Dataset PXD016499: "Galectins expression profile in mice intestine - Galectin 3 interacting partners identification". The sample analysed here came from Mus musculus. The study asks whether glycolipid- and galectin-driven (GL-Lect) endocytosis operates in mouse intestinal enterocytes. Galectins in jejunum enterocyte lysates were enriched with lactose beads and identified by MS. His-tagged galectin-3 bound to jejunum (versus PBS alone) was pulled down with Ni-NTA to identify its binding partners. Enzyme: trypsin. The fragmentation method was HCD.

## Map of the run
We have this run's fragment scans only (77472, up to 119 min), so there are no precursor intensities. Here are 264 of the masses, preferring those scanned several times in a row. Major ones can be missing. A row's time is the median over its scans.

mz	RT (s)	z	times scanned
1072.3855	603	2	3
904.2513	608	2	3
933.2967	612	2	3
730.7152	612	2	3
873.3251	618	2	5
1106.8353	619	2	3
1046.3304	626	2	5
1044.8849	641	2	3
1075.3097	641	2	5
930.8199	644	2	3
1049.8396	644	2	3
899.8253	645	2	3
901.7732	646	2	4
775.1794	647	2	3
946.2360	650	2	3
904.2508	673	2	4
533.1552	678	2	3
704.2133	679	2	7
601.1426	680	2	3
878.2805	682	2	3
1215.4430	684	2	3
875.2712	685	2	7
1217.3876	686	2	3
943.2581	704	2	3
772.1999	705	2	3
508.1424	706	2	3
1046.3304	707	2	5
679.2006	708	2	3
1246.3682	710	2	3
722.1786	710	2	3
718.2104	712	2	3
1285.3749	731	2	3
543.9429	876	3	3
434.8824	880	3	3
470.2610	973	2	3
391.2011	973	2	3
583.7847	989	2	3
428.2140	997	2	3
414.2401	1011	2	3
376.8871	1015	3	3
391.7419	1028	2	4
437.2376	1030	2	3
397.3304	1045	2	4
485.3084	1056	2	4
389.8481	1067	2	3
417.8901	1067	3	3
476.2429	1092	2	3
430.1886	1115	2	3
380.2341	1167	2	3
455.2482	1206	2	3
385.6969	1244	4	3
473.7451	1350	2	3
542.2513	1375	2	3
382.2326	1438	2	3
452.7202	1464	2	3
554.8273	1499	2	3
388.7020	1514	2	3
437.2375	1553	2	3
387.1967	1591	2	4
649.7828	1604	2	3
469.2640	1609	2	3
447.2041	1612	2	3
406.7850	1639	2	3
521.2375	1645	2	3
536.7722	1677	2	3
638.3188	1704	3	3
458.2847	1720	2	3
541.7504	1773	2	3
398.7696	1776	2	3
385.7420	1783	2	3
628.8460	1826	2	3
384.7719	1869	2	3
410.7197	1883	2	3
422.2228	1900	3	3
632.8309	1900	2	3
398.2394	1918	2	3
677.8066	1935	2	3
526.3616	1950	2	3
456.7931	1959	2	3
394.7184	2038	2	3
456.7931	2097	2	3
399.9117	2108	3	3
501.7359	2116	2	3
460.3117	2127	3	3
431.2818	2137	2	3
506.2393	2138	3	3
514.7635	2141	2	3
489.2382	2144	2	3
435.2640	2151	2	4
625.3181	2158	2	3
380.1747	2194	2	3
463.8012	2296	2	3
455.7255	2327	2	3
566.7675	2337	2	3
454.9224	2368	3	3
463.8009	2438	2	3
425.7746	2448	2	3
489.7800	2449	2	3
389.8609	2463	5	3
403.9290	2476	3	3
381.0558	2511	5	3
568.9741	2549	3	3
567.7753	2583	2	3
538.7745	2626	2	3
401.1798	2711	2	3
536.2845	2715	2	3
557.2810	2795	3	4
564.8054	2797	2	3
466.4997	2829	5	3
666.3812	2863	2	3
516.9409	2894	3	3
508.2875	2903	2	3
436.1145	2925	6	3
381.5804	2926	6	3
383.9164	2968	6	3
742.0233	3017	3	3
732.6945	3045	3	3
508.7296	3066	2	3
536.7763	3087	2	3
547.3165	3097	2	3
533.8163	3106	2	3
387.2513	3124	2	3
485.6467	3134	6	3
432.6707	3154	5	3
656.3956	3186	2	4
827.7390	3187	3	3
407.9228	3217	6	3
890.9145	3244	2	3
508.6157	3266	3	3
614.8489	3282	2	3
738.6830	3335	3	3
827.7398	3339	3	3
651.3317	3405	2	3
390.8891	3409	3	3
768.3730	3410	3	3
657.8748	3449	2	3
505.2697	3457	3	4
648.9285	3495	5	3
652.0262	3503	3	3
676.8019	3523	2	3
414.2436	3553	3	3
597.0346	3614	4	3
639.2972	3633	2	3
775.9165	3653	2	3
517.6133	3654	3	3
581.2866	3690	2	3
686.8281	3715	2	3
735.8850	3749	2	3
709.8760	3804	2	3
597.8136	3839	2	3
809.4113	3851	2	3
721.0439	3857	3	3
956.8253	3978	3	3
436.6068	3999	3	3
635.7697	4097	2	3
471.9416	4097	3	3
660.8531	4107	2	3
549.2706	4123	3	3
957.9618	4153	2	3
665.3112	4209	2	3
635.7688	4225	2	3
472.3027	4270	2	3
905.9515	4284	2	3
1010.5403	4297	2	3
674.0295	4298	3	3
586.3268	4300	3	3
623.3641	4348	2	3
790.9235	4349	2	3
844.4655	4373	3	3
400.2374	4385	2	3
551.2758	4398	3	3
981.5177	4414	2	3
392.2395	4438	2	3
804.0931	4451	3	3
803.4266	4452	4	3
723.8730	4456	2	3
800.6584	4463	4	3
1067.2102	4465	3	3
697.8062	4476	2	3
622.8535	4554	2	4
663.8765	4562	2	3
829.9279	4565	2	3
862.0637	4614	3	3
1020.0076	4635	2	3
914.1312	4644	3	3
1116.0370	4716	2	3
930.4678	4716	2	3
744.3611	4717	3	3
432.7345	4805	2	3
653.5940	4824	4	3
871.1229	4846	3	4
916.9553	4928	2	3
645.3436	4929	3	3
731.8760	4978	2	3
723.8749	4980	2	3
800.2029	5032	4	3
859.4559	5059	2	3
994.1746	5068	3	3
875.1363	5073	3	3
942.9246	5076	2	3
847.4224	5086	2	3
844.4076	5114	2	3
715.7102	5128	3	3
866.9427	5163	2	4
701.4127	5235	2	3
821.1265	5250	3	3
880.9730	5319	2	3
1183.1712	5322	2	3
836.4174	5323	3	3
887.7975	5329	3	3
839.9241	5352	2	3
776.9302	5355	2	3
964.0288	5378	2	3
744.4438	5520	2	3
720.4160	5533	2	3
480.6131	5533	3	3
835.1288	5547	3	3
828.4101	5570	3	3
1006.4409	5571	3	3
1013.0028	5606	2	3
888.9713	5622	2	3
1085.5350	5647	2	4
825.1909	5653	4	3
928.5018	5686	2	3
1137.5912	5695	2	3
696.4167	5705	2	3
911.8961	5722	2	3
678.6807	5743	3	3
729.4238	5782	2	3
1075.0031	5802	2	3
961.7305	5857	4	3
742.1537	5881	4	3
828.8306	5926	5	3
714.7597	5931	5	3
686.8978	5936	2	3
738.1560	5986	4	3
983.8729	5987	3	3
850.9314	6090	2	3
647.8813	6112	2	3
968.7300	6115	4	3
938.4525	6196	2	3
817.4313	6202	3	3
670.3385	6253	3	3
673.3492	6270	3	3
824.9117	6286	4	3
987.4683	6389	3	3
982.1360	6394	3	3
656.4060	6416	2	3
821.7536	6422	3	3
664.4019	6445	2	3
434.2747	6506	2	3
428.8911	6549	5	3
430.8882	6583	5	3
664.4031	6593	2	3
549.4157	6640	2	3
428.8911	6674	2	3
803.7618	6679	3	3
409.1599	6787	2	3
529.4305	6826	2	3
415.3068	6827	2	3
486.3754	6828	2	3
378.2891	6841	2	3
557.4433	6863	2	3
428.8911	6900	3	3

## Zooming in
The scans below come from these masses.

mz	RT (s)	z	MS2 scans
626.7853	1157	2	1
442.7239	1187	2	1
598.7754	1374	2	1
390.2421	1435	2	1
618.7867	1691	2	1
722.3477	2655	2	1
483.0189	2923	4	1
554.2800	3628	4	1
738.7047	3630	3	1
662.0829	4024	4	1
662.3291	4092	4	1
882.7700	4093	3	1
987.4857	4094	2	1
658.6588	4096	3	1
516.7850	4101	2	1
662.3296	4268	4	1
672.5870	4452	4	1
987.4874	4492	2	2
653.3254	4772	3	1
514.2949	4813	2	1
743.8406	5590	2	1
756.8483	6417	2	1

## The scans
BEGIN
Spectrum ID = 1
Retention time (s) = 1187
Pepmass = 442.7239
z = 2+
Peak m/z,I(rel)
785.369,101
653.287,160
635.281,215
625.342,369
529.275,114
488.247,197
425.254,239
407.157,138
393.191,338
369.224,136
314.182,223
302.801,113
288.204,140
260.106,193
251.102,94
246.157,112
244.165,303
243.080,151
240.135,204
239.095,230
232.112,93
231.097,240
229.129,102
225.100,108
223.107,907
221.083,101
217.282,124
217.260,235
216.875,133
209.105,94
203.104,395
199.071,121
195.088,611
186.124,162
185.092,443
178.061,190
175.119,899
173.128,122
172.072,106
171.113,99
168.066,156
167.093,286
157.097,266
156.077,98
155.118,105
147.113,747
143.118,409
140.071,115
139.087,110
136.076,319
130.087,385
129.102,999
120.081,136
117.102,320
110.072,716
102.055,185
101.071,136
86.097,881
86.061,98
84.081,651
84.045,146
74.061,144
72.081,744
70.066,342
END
Annotation: {"175.119": "y(1)", "86.097": "Imm-L/I", "72.081": "Imm-V", "110.072": "Imm-H", "625.342": "y(5)", "393.191": "y(6)²⁺", "425.254": "y(3)", "260.106": "b(2)", "102.055": "Imm-E", "84.045": "Imm-E-H2O", "288.204": "y(2)", "785.369": "y(6)", "232.112": "a(2)"}
Assignment: VC(+57.02)AEHLR
Conf.: 95%

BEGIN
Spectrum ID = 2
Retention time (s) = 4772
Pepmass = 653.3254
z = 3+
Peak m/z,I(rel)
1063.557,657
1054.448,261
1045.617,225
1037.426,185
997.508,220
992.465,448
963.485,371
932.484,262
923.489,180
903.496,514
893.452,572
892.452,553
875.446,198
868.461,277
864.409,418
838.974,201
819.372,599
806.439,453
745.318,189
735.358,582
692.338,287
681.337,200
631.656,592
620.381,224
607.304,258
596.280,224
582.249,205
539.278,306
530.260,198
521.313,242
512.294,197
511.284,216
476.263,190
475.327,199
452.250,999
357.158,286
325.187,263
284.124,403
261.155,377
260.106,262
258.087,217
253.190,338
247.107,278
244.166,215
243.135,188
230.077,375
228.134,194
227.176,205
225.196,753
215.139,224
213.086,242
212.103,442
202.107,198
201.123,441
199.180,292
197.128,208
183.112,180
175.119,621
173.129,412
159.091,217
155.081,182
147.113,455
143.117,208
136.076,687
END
Annotation: {"175.119": "y(1)", "735.358": "y(7)", "992.465": "y(9)", "864.409": "y(8)", "607.304": "y(5)", "511.284": "b(5)", "476.263": "y(4)"}
Assignment: VSPNLPC(+57.02)VVQEGAMVMAR
Conf.: 90%

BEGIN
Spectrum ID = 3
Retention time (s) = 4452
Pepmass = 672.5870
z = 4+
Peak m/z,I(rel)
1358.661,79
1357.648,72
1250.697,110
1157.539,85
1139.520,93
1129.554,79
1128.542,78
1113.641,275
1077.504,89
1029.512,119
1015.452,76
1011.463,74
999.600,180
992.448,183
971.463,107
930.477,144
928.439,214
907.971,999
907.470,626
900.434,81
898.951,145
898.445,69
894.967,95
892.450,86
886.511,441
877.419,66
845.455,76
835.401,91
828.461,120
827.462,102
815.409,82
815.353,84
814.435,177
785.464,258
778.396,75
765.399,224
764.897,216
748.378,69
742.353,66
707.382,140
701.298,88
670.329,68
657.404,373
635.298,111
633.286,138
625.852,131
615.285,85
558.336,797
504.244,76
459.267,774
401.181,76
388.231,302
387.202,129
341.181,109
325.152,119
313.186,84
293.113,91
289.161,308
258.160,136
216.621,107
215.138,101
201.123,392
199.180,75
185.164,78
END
Annotation: {"930.477": "y(8)", "633.286": "b(5)", "341.181": "b(3)", "892.450": "y(15)²⁺", "313.186": "a(3)", "504.244": "b(4)", "778.396": "y(13)²⁺"}
Assignment: (+42.01)-QGLYELSANNFELHVSQGNHFIK
Conf.: 35%

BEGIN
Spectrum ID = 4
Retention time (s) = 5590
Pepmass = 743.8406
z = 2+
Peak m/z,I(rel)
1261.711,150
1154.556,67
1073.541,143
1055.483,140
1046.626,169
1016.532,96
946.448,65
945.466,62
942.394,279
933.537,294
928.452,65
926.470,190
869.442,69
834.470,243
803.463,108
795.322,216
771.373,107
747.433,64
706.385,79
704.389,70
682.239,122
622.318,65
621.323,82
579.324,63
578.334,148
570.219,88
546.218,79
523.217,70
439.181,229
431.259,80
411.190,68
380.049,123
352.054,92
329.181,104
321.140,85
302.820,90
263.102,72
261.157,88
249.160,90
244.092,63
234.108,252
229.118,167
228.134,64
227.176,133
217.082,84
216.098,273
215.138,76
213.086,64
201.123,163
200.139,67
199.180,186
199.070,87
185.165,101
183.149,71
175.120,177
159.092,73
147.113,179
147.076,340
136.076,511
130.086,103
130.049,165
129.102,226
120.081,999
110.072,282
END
Annotation: {"120.081": "Imm-F", "147.076": "y(1)", "216.098": "y(2)-H2O", "234.108": "y(2)", "229.118": "b(2)", "130.049": "y(1)-NH3", "201.123": "a(2)", "321.140": "y(3)", "217.082": "y(2)-NH3", "523.217": "y(5)", "946.448": "b(9)-H2O"}
Assignment: IDFDSVSSIMASSQ
Conf.: 90%

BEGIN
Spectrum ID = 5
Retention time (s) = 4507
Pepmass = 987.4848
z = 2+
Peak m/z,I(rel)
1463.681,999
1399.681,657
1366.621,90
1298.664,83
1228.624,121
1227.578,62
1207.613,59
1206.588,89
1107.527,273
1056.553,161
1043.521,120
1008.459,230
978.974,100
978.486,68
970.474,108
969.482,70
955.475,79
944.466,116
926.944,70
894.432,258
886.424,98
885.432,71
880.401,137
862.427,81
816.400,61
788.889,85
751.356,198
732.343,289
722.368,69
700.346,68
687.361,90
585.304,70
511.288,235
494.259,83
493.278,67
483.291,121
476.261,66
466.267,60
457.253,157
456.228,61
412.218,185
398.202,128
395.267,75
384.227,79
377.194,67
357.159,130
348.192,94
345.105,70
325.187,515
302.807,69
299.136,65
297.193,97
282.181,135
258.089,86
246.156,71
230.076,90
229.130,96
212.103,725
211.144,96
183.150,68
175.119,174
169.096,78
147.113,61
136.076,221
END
Against scan 2, this peptide measures about 16.00 Da heavier. Shared peaks include scan 2's b(5), y(1) and y(4). Moved by the same mass: scan 2's y(7) to 751.356, y(8) to 880.401, y(9) to 1008.459.
Annotation: {"1463.681": "y(13)", "212.103": "internal PN", "1399.681": "y(13)-CH4SO", "325.187": "internal PNL", "732.343": "y(13)²⁺", "1107.527": "y(10)", "894.432": "y(16)²⁺", "511.288": "b(5)", "1008.459": "y(9)", "751.356": "y(7)", "412.218": "internal SPNL", "175.119": "y(1)", "880.401": "y(8)", "357.159": "internal PC(+57.02)V", "398.202": "b(4)", "483.291": "a(5)", "944.466": "y(9)-CH4SO", "978.974": "precursor-NH3²⁺", "211.144": "internal LP", "229.130": "y(2)-NH3", "687.361": "y(7)-CH4SO", "1366.621": "y(12)", "1206.588": "y(11)", "258.089": "internal PC(+57.02)", "788.889": "y(14)²⁺", "494.259": "b(5)-NH3", "169.096": "b(2)-H2O", "246.156": "y(2)", "885.432": "y(16)-H2O²⁺", "700.346": "y(13)-CH4SO²⁺", "183.150": "internal LP-CO", "978.486": "precursor-H2O²⁺", "377.194": "y(3)", "493.278": "b(5)-H2O", "476.261": "y(4)", "299.136": "internal SPN", "456.228": "internal PC(+57.02)VV", "816.400": "y(8)-CH4SO"}
Assignment: VSPNLPC(+57.02)VVQEGAM(+15.99)VMAR
Conf.: 98%

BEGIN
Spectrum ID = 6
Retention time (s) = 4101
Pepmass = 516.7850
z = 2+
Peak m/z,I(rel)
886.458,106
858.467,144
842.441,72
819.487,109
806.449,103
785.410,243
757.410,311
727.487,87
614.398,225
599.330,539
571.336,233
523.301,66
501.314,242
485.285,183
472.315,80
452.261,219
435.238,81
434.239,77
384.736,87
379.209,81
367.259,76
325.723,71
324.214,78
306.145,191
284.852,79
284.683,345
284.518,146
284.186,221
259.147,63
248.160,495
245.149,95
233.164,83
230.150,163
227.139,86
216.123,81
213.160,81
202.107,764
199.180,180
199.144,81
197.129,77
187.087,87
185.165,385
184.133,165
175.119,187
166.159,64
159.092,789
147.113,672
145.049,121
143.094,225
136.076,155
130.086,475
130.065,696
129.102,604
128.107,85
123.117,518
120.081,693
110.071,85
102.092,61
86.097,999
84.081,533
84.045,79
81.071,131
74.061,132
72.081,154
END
Annotation: no assignments
Assignment: no reliable match

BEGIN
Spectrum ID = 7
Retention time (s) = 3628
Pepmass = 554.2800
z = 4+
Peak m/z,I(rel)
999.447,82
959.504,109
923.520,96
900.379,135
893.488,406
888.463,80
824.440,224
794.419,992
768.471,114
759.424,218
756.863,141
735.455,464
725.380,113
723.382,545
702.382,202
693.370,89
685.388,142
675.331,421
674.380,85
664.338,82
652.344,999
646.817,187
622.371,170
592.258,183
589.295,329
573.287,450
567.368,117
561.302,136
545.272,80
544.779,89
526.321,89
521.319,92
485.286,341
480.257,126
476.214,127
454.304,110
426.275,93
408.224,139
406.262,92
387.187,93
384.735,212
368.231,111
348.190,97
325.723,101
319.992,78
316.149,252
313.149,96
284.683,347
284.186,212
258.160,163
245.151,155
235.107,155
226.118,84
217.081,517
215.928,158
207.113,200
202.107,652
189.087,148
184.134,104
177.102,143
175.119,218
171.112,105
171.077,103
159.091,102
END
Annotation: {"573.287": "y(10)²⁺", "675.331": "y(12)²⁺", "589.295": "b(5)", "175.119": "y(1)", "759.424": "y(6)", "702.382": "b(6)", "646.817": "y(11)²⁺", "622.371": "y(5)", "756.863": "y(13)²⁺", "408.224": "b(4)-H2O", "561.302": "a(5)", "476.214": "internal PSQY", "480.257": "y(8)²⁺", "959.504": "y(8)", "313.149": "internal PSQ", "521.319": "y(4)", "544.779": "y(9)²⁺", "888.463": "y(7)"}
Assignment: LPSQYLYGFGEAEHTAFKR
Conf.: 99%

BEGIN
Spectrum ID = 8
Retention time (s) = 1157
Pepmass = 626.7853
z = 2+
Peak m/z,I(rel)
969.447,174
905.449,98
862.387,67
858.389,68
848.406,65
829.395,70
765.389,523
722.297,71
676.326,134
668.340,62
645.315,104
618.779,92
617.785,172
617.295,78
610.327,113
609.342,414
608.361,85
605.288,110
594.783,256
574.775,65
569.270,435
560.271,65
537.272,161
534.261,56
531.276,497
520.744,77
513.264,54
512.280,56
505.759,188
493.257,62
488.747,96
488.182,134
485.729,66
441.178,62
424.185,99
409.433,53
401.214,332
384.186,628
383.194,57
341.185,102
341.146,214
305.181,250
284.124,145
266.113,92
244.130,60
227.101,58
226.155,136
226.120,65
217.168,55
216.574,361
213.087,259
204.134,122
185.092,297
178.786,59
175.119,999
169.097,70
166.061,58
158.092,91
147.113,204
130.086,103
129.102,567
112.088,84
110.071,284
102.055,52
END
Annotation: {"129.102": "y(1)-H2O", "765.389": "y(7)", "531.276": "y(5)", "569.270": "y(11)²⁺", "185.092": "a(2)", "110.071": "Imm-H", "213.087": "b(2)", "594.783": "precursor-CH4SO²⁺", "305.181": "y(3)", "341.146": "b(4)", "147.113": "y(1)", "969.447": "y(9)", "617.785": "precursor-H2O²⁺", "537.272": "y(11)-CH4SO²⁺", "284.124": "b(3)", "488.182": "b(5)", "204.134": "y(2)", "130.086": "y(1)-NH3", "424.185": "b(5)-CH4SO", "905.449": "y(9)-CH4SO", "488.747": "y(10)-CH4SO²⁺", "266.113": "b(3)-H2O", "520.744": "y(10)²⁺", "722.297": "b(7)", "560.271": "y(11)-H2O²⁺", "226.120": "internal PAG", "668.340": "y(6)", "383.194": "y(7)²⁺", "513.264": "y(5)-H2O", "102.055": "Imm-E"}
Assignment: DPAGM(+15.99)PHPETGK
Conf.: 99%

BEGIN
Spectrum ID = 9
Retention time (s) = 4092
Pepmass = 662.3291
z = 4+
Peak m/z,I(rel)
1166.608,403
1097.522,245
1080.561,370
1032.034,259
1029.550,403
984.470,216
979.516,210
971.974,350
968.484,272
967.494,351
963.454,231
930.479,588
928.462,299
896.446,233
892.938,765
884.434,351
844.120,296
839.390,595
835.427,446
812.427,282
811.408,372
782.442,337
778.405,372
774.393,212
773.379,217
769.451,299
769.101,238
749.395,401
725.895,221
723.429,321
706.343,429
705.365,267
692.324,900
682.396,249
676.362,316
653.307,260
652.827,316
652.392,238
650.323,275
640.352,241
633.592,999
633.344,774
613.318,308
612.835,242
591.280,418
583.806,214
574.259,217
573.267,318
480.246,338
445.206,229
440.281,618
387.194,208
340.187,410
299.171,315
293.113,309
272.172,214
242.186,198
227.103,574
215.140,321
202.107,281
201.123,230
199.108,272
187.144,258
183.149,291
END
Annotation: {"892.938": "y(15)²⁺", "930.479": "y(8)", "835.427": "y(14)²⁺", "591.280": "b(5)", "1166.608": "y(10)", "1029.550": "y(9)", "778.405": "y(13)²⁺", "884.434": "y(15)-NH3²⁺", "971.974": "y(17)²⁺", "573.267": "b(5)-H2O", "299.171": "b(3)", "928.462": "y(16)²⁺", "640.352": "y(11)²⁺", "963.454": "y(17)-NH3²⁺", "445.206": "b(4)-NH3", "773.379": "b(7)-H2O", "583.806": "y(10)²⁺", "242.186": "y(2)-H2O"}
Assignment: QGLYELSAN(+0.98)NFELHVSQGNHFIK
Conf.: 90%
Also possible: QGLYELSANN(+0.98)FELHVSQGNHFIK (confidence 5%)
The site of the modification is ambiguous.

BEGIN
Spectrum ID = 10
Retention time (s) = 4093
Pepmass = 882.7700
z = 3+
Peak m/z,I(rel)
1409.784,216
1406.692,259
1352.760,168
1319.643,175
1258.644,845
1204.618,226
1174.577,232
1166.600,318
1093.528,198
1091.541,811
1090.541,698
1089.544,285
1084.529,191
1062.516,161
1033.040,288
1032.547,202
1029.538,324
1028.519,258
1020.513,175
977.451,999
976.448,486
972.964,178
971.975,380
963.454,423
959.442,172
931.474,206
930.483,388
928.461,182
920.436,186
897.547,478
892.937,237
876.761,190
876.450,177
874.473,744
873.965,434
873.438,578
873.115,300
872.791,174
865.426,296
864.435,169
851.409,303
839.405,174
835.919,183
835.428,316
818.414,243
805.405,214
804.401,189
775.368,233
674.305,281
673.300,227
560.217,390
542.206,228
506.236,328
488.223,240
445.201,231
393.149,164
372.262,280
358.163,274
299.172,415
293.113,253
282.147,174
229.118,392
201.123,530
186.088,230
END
Same neutral mass as scan 9, in a different charge state and at about the same time. Recurring here: that scan's b(3), y(8), y(9), y(10), y(14)²⁺, y(15)²⁺, y(16)²⁺ and y(17)²⁺.
Annotation: {"977.451": "b(9)", "963.454": "y(17)-NH3²⁺", "299.172": "b(3)", "930.483": "y(8)", "971.975": "y(17)²⁺", "1029.538": "y(9)", "1166.600": "y(10)", "835.428": "y(14)²⁺", "1028.519": "y(18)²⁺", "892.937": "y(15)²⁺", "1174.577": "y(20)²⁺", "186.088": "b(2)", "1084.529": "y(19)-NH3²⁺", "876.761": "precursor-H2O³⁺", "928.461": "y(16)²⁺", "282.147": "b(3)-NH3", "959.442": "b(9)-H2O"}
Assignment: QGLYELSAN(+0.98)NFELHVSQGNHFIK
Conf.: 65%
Also possible: QGLYELSANN(+0.98)FELHVSQGNHFIK (confidence 20%)
The site of the modification is ambiguous.

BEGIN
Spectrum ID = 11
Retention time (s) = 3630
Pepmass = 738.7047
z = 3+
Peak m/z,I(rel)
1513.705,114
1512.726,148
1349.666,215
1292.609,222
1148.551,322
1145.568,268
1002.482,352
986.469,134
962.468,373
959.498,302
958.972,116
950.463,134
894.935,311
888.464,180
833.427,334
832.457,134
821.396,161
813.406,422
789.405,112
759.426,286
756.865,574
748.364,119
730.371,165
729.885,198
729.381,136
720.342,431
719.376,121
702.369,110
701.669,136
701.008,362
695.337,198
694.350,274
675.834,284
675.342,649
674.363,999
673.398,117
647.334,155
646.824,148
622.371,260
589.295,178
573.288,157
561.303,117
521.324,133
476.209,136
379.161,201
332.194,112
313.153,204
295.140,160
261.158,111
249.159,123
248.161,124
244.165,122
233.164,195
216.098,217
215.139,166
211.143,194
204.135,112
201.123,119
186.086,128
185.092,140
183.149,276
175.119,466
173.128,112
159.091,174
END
Same neutral mass as scan 7, in a different charge state and at about the same time. The peaks in common include that scan's y(5), y(6), y(7), y(8), y(10)²⁺, y(11)²⁺, y(12)²⁺ and y(13)²⁺.
Annotation: {"675.342": "y(12)²⁺", "756.865": "y(13)²⁺", "175.119": "y(1)", "813.406": "y(14)²⁺", "701.008": "y(18)³⁺", "1002.482": "y(17)²⁺", "894.935": "y(15)²⁺", "959.498": "y(8)", "759.426": "y(6)", "183.149": "a(2)", "1145.568": "y(10)", "622.371": "y(5)", "216.098": "internal SQ", "1349.666": "y(12)", "313.153": "internal PSQ", "379.161": "internal SQY", "211.143": "b(2)", "888.464": "y(7)", "589.295": "b(5)", "295.140": "internal PSQ-H2O", "573.288": "y(10)²⁺", "646.824": "y(11)²⁺", "1512.726": "y(13)", "185.092": "internal PS", "950.463": "y(16)-NH3²⁺", "521.324": "y(4)", "748.364": "y(13)-NH3²⁺", "561.303": "a(5)", "958.972": "y(16)²⁺", "261.158": "y(4)²⁺", "702.369": "b(6)"}
Assignment: LPSQYLYGFGEAEHTAFKR
Conf.: 99%

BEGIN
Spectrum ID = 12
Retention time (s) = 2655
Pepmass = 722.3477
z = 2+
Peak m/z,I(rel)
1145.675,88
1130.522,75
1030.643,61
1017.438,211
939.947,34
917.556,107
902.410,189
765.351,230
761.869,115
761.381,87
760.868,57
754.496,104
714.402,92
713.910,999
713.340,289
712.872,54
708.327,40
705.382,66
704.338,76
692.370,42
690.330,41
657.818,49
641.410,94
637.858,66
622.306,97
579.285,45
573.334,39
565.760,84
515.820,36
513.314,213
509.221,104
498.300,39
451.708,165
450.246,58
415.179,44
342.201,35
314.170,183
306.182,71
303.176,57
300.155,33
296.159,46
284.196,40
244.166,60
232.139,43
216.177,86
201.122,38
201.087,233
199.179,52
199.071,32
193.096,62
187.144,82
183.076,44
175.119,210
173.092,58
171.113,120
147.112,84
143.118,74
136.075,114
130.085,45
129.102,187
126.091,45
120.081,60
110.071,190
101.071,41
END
Annotation: {"713.340": "precursor-H2O²⁺", "201.087": "b(2)", "765.351": "y(7)", "1017.438": "y(9)", "175.119": "y(1)", "110.071": "Imm-H", "902.410": "y(8)", "314.170": "b(3)", "451.708": "y(8)²⁺", "509.221": "y(9)²⁺", "622.306": "y(11)²⁺", "565.760": "y(10)²⁺", "1130.522": "y(10)", "120.081": "Imm-F", "173.092": "a(2)", "450.246": "y(4)", "303.176": "y(3)", "657.818": "y(12)²⁺", "296.159": "b(3)-H2O", "579.285": "y(5)", "183.076": "b(2)-H2O", "232.139": "y(2)", "708.327": "y(6)", "342.201": "internal LID"}
Assignment: EALIDHGEEFAGR
Conf.: 99%

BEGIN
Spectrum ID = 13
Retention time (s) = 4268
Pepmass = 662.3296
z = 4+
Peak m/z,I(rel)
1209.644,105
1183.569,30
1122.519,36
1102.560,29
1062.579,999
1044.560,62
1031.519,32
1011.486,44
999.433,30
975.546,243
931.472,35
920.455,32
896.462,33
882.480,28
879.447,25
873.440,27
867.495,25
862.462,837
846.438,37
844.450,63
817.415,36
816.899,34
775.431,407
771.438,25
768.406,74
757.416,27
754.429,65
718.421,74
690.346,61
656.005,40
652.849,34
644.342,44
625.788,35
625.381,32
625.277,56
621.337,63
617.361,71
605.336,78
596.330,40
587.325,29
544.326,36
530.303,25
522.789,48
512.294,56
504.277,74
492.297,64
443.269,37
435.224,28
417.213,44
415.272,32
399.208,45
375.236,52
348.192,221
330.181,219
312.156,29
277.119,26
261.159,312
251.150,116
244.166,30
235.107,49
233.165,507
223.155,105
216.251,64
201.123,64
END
Annotation: no assignments
Assignment: unidentified

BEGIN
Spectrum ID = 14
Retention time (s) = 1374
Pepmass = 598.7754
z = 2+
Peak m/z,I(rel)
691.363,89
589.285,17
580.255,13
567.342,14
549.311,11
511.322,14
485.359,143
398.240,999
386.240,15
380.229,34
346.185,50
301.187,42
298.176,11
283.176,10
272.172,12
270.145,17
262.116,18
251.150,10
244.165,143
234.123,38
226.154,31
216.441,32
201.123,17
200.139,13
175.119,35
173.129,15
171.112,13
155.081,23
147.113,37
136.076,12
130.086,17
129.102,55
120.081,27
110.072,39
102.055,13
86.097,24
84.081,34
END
Annotation: {"691.363": "y(6)", "346.185": "y(6)²⁺", "110.072": "Imm-H", "234.123": "a(2)", "175.119": "y(1)", "120.081": "Imm-F", "262.116": "b(2)", "102.055": "Imm-E"}
Assignment: NFEDPPNHAR
Conf.: 90%

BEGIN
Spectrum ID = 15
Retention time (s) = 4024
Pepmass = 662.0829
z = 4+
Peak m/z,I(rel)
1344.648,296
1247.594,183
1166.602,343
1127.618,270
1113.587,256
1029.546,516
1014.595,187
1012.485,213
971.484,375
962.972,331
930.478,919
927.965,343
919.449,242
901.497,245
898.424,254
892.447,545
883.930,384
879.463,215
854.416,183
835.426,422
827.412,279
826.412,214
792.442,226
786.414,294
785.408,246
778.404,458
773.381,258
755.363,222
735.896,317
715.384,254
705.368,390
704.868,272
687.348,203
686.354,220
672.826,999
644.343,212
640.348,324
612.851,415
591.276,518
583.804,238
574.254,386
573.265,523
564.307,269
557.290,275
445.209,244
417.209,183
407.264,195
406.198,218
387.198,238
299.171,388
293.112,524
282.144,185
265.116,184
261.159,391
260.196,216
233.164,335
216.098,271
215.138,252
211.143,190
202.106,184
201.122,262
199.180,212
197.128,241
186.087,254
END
Against scan 9, the neutral mass is about 0.98 Da lighter. Shared peaks include scan 9's b(5), y(8), y(9), y(10), y(10)²⁺, y(11)²⁺, y(13)²⁺ and y(14)²⁺. Moved by the same mass, divided by the ion's charge: scan 9's y(15)²⁺ to 892.447, y(16)²⁺ to 927.965, y(17)²⁺ to 971.484.
Annotation: {"930.478": "y(8)", "892.447": "y(15)²⁺", "293.112": "internal YE", "573.265": "b(5)-H2O", "591.276": "b(5)", "1029.546": "y(9)", "778.404": "y(13)²⁺", "835.426": "y(14)²⁺", "261.159": "internal FI", "705.368": "y(12)²⁺ iso1", "299.171": "b(3)", "574.254": "b(5)-NH3", "883.930": "y(15)-NH3²⁺", "971.484": "y(17)²⁺", "927.965": "y(16)²⁺", "1166.602": "y(10)", "233.164": "internal FI-CO", "962.972": "y(17)-NH3²⁺", "640.348": "y(11)²⁺", "557.290": "y(14)³⁺", "704.868": "y(12)²⁺", "216.098": "internal SQ", "201.122": "internal LS", "773.381": "b(7)-H2O", "715.384": "y(6)", "186.087": "b(2)", "445.209": "b(4)-NH3", "919.449": "y(16)-NH3²⁺", "583.804": "y(10)²⁺", "686.354": "b(6)-H2O", "406.198": "internal LYE", "260.196": "y(2)", "826.412": "y(7)-NH3", "407.264": "y(3)", "282.144": "b(3)-NH3", "265.116": "internal YE-CO"}
Assignment: QGLYELSANNFELHVSQGNHFIK
Conf.: 99%

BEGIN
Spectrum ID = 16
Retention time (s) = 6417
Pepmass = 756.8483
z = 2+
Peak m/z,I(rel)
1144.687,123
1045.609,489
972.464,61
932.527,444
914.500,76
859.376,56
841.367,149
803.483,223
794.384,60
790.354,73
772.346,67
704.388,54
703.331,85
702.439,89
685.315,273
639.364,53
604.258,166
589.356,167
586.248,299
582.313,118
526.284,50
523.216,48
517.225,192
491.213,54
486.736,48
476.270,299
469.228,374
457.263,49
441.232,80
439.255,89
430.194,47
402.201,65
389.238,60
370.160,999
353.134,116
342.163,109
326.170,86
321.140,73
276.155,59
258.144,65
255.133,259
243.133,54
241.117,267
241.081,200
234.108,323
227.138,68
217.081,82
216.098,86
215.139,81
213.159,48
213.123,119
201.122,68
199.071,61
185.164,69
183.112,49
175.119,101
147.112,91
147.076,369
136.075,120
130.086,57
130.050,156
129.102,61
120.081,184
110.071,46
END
Compared with scan 4, the neutral mass is about 26.02 Da heavier. The peaks in common include scan 4's y(1), y(2), y(3) and y(5). Shifted by that mass: scan 4's b(2) to 255.133.
Annotation: {"147.076": "y(1)", "234.108": "y(2)", "586.248": "b(5)-H2O", "685.315": "b(6)-H2O", "255.133": "b(2)", "517.225": "b(4)", "120.081": "Imm-F", "604.258": "b(5)", "130.050": "y(1)-NH3", "216.098": "y(2)-H2O", "703.331": "b(6)", "217.081": "y(2)-NH3", "321.140": "y(3)", "790.354": "b(7)", "227.138": "a(2)", "772.346": "b(7)-H2O", "402.201": "b(3)", "972.464": "b(9)-H2O", "859.376": "b(8)-H2O", "523.216": "y(5)"}
Assignment: (+26.02)-IDFDSVSSIMASSQ
Conf.: 90%

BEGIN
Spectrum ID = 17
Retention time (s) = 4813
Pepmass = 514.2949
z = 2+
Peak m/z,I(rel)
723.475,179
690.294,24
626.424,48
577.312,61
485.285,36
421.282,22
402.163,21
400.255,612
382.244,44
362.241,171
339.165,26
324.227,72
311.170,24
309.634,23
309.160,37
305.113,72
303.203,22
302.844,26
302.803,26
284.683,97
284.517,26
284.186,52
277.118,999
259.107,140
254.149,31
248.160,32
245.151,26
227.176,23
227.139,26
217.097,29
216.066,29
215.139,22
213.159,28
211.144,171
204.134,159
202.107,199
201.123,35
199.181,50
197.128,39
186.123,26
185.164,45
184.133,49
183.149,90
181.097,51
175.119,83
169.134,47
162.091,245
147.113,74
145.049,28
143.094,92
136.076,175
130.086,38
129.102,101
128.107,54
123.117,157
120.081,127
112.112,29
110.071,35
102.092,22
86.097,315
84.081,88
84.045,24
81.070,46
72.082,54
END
Annotation: {"277.118": "a(2)", "400.255": "y(4)", "86.097": "Imm-L/I", "723.475": "y(7)", "136.076": "Imm-Y", "362.241": "y(7)²⁺", "211.144": "internal PL", "204.134": "y(2)", "129.102": "y(1)-H2O", "183.149": "internal PL-CO", "84.081": "Imm-K-NH3", "147.113": "y(1)", "324.227": "internal PLI", "305.113": "b(2)", "72.082": "Imm-V", "199.181": "internal LI-CO", "626.424": "y(6)", "169.134": "internal PV-CO", "382.244": "y(4)-H2O", "197.128": "internal PV", "130.086": "y(1)-NH3", "254.149": "internal PVG", "186.123": "y(2)-H2O", "227.176": "internal LI", "303.203": "y(3)", "421.282": "internal PLIP", "402.163": "b(3)"}
Assignment: (+26.02)-DYPLIPVGK
Conf.: 85%

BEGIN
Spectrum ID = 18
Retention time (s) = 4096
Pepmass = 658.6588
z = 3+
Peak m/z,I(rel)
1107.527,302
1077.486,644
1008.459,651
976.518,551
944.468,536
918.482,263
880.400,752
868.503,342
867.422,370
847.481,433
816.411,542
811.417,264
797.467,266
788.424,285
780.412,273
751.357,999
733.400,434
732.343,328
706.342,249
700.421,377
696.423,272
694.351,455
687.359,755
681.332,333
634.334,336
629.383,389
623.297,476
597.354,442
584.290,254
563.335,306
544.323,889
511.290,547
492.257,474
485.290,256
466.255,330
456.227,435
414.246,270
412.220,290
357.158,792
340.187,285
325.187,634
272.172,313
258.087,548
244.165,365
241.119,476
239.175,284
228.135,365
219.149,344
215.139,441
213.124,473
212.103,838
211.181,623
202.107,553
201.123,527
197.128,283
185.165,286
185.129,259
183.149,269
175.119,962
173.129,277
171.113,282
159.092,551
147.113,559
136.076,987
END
The same neutral mass as scan 5, in a different charge state, but 7 min earlier. A modification may sit on another residue here, which would move the fragments between the two sites. Recurring here: that scan's b(5), y(1), y(7), y(8), y(9), y(10) and y(13)²⁺.
Annotation: {"751.357": "y(7)", "175.119": "y(1)", "357.158": "internal PC(+57.02)V", "687.359": "y(7)-CH4SO", "880.400": "y(8)", "1008.459": "y(9)", "325.187": "internal PNL", "511.290": "b(5)", "623.297": "y(5)", "492.257": "y(4)", "456.227": "internal PC(+57.02)VV", "732.343": "y(13)²⁺", "1107.527": "y(10)", "412.220": "internal SPNL", "584.290": "internal PC(+57.02)VVQ"}
Assignment: VSPNLPC(+57.02)VVQEGAMVM(+15.99)AR
Conf.: 95%

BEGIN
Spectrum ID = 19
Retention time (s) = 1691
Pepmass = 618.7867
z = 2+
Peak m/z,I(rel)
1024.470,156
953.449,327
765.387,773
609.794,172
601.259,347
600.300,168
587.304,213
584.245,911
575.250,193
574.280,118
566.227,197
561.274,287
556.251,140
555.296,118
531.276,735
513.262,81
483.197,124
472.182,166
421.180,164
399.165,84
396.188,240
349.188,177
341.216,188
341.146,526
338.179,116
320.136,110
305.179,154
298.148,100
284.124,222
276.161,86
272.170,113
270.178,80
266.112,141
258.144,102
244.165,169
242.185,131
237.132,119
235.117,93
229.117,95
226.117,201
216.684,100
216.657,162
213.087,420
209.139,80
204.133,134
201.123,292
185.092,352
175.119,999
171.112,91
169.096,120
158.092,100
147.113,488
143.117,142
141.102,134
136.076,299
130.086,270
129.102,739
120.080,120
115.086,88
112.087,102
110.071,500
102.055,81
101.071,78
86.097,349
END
Against scan 8, this peptide measures about 16.00 Da lighter. The peaks in common include scan 8's b(2), b(3), b(4), y(1), y(2), y(3), y(5) and y(7). Moved by the same mass, divided by the ion's charge: scan 8's b(5) to 472.182, y(9) to 953.449, y(11)²⁺ to 561.274.
Annotation: {"765.387": "y(7)", "129.102": "y(1)-H2O", "531.276": "y(5)", "341.146": "b(4)", "110.071": "Imm-H", "147.113": "y(1)", "213.087": "b(2)", "185.092": "a(2)", "953.449": "y(9)", "561.274": "y(11)²⁺", "130.086": "y(1)-NH3", "284.124": "b(3)", "226.117": "internal PAG", "472.182": "b(5)", "305.179": "y(3)", "266.112": "b(3)-H2O", "204.133": "y(2)", "102.055": "Imm-E", "513.262": "y(5)-H2O"}
Assignment: DPAGMPHPETGK
Conf.: 99%

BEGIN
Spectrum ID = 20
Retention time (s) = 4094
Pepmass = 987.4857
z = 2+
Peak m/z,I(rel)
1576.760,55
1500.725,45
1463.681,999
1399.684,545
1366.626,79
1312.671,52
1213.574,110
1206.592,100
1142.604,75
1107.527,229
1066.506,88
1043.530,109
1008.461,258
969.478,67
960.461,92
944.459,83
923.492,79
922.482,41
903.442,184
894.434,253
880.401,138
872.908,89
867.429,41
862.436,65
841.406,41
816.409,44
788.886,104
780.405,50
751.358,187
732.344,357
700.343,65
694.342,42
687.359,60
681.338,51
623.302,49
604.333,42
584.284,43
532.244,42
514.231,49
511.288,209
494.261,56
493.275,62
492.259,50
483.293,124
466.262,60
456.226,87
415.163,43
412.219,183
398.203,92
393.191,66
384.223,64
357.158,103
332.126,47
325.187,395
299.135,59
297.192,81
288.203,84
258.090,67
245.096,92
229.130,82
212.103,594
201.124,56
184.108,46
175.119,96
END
The same precursor as scan 5, but 7 min earlier. A modification may sit on another residue here, which would move the fragments between the two sites. The peaks in common include scan 5's y(9), y(10), y(11), y(12), y(13), y(13)²⁺, y(14)²⁺ and y(16)²⁺.
Annotation: {"1463.681": "y(13)", "212.103": "internal PN", "1399.684": "y(13)-CH4SO", "325.187": "internal PNL", "732.344": "y(13)²⁺", "1008.461": "y(9)", "894.434": "y(16)²⁺", "1107.527": "y(10)", "511.288": "b(5)", "751.358": "y(7)", "412.219": "internal SPNL", "880.401": "y(8)", "483.293": "a(5)", "1043.530": "y(10)-CH4SO", "788.886": "y(14)²⁺", "357.158": "internal PC(+57.02)V", "1206.592": "y(11)", "175.119": "y(1)", "398.203": "b(4)", "456.226": "internal PC(+57.02)VV", "944.459": "y(9)-CH4SO", "229.130": "y(2)-NH3", "1366.626": "y(12)", "1142.604": "y(11)-CH4SO", "258.090": "internal PC(+57.02)", "393.191": "y(3)", "862.436": "y(16)-CH4SO²⁺", "700.343": "y(13)-CH4SO²⁺", "493.275": "b(5)-H2O", "687.359": "y(7)-CH4SO", "299.135": "internal SPN", "494.261": "b(5)-NH3", "1576.760": "y(14)", "681.338": "internal PNLPC(+57.02)V", "492.259": "y(4)", "623.302": "y(5)", "184.108": "internal PN-CO", "584.284": "internal PC(+57.02)VVQ", "694.342": "y(6)"}
Assignment: VSPNLPC(+57.02)VVQEGAMVM(+15.99)AR
Conf.: 99%

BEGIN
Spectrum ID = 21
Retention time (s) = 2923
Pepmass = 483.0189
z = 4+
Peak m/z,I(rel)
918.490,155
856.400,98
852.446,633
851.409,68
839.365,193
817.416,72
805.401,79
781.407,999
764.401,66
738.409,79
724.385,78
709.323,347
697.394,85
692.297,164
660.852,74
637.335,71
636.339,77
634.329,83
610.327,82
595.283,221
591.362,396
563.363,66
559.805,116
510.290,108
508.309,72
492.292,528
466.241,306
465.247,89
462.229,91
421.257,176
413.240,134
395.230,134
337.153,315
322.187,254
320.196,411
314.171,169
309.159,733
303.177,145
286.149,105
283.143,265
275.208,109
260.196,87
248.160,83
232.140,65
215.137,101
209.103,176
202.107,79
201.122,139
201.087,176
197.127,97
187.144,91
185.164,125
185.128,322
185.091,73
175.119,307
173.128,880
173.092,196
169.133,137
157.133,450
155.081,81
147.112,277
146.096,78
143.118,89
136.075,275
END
Annotation: {"147.112": "y(1)", "173.092": "a(2)", "201.087": "b(2)", "314.171": "b(3)", "918.490": "y(8)", "395.230": "b(4)-H2O", "413.240": "b(4)", "559.805": "y(10)²⁺", "275.208": "y(2)", "510.290": "b(5)", "610.327": "y(11)²⁺", "805.401": "y(7)", "660.852": "y(12)²⁺"}
Assignment: AEIVPVTTTVLDDKGDKK
Conf.: 99%
Probable second peptide in the scan: AHLVAVFNEYQR/3 at m/z 482.92, with y(1) 175.119, b(2) 209.103, y(2) 303.177, b(3) 322.187, b(4) 421.257, y(3) 466.241, b(5) 492.292, b(6) 591.362, y(4) 595.283, y(5) 709.323

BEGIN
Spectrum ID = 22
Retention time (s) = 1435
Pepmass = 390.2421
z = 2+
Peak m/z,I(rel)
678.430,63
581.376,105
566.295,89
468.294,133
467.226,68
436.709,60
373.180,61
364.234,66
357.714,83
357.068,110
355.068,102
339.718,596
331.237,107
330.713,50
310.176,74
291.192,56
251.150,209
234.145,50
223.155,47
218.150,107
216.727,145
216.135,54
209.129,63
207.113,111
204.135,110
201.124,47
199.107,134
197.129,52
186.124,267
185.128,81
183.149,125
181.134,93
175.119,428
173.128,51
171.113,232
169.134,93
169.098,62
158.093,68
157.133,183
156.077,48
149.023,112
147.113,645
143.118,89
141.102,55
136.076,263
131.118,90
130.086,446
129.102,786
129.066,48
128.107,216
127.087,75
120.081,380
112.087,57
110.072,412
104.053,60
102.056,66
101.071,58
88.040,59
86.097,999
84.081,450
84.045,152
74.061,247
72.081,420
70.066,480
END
Annotation: {"86.097": "Imm-L/I", "129.102": "y(1)-H2O", "147.113": "y(1)", "339.718": "y(6)²⁺", "70.066": "Imm-P", "84.081": "Imm-K-NH3", "130.086": "y(1)-NH3", "110.072": "Imm-H", "74.061": "a(1)", "171.113": "a(2)", "251.150": "internal LH", "157.133": "internal LA-CO", "199.107": "b(2)", "468.294": "y(4)", "331.237": "y(3)", "218.150": "y(2)", "581.376": "y(5)", "185.128": "internal LA", "364.234": "internal LHL", "678.430": "y(6)", "291.192": "y(5)²⁺", "201.124": "y(2)-NH3", "223.155": "internal LH-CO"}
Assignment: TPLHLAK
Conf.: 99%

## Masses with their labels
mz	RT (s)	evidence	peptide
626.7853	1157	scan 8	DPAGM(+15.99)PHPETGK
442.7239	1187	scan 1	VC(+57.02)AEHLR
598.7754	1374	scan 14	NFEDPPNHAR
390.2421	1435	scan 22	TPLHLAK
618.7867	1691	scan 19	DPAGMPHPETGK
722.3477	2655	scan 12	EALIDHGEEFAGR
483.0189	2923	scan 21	AEIVPVTTTVLDDKGDKK
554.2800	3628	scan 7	LPSQYLYGFGEAEHTAFKR
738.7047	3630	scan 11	LPSQYLYGFGEAEHTAFKR
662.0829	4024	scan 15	QGLYELSANNFELHVSQGNHFIK
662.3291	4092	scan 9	QGLYELSAN(+0.98)NFELHVSQGNHFIK (site uncertain)
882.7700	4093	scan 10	QGLYELSAN(+0.98)NFELHVSQGNHFIK (site uncertain)
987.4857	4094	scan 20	VSPNLPC(+57.02)VVQEGAMVM(+15.99)AR
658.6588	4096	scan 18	VSPNLPC(+57.02)VVQEGAMVM(+15.99)AR
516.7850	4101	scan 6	unknown
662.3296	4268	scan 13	unknown
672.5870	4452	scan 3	(+42.01)-QGLYELSANNFELHVSQGNHFIK (only a guess)
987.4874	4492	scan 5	VSPNLPC(+57.02)VVQEGAM(+15.99)VMAR
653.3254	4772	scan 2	VSPNLPC(+57.02)VVQEGAMVMAR
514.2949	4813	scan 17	(+26.02)-DYPLIPVGK
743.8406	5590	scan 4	IDFDSVSSIMASSQ
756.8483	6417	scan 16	(+26.02)-IDFDSVSSIMASSQ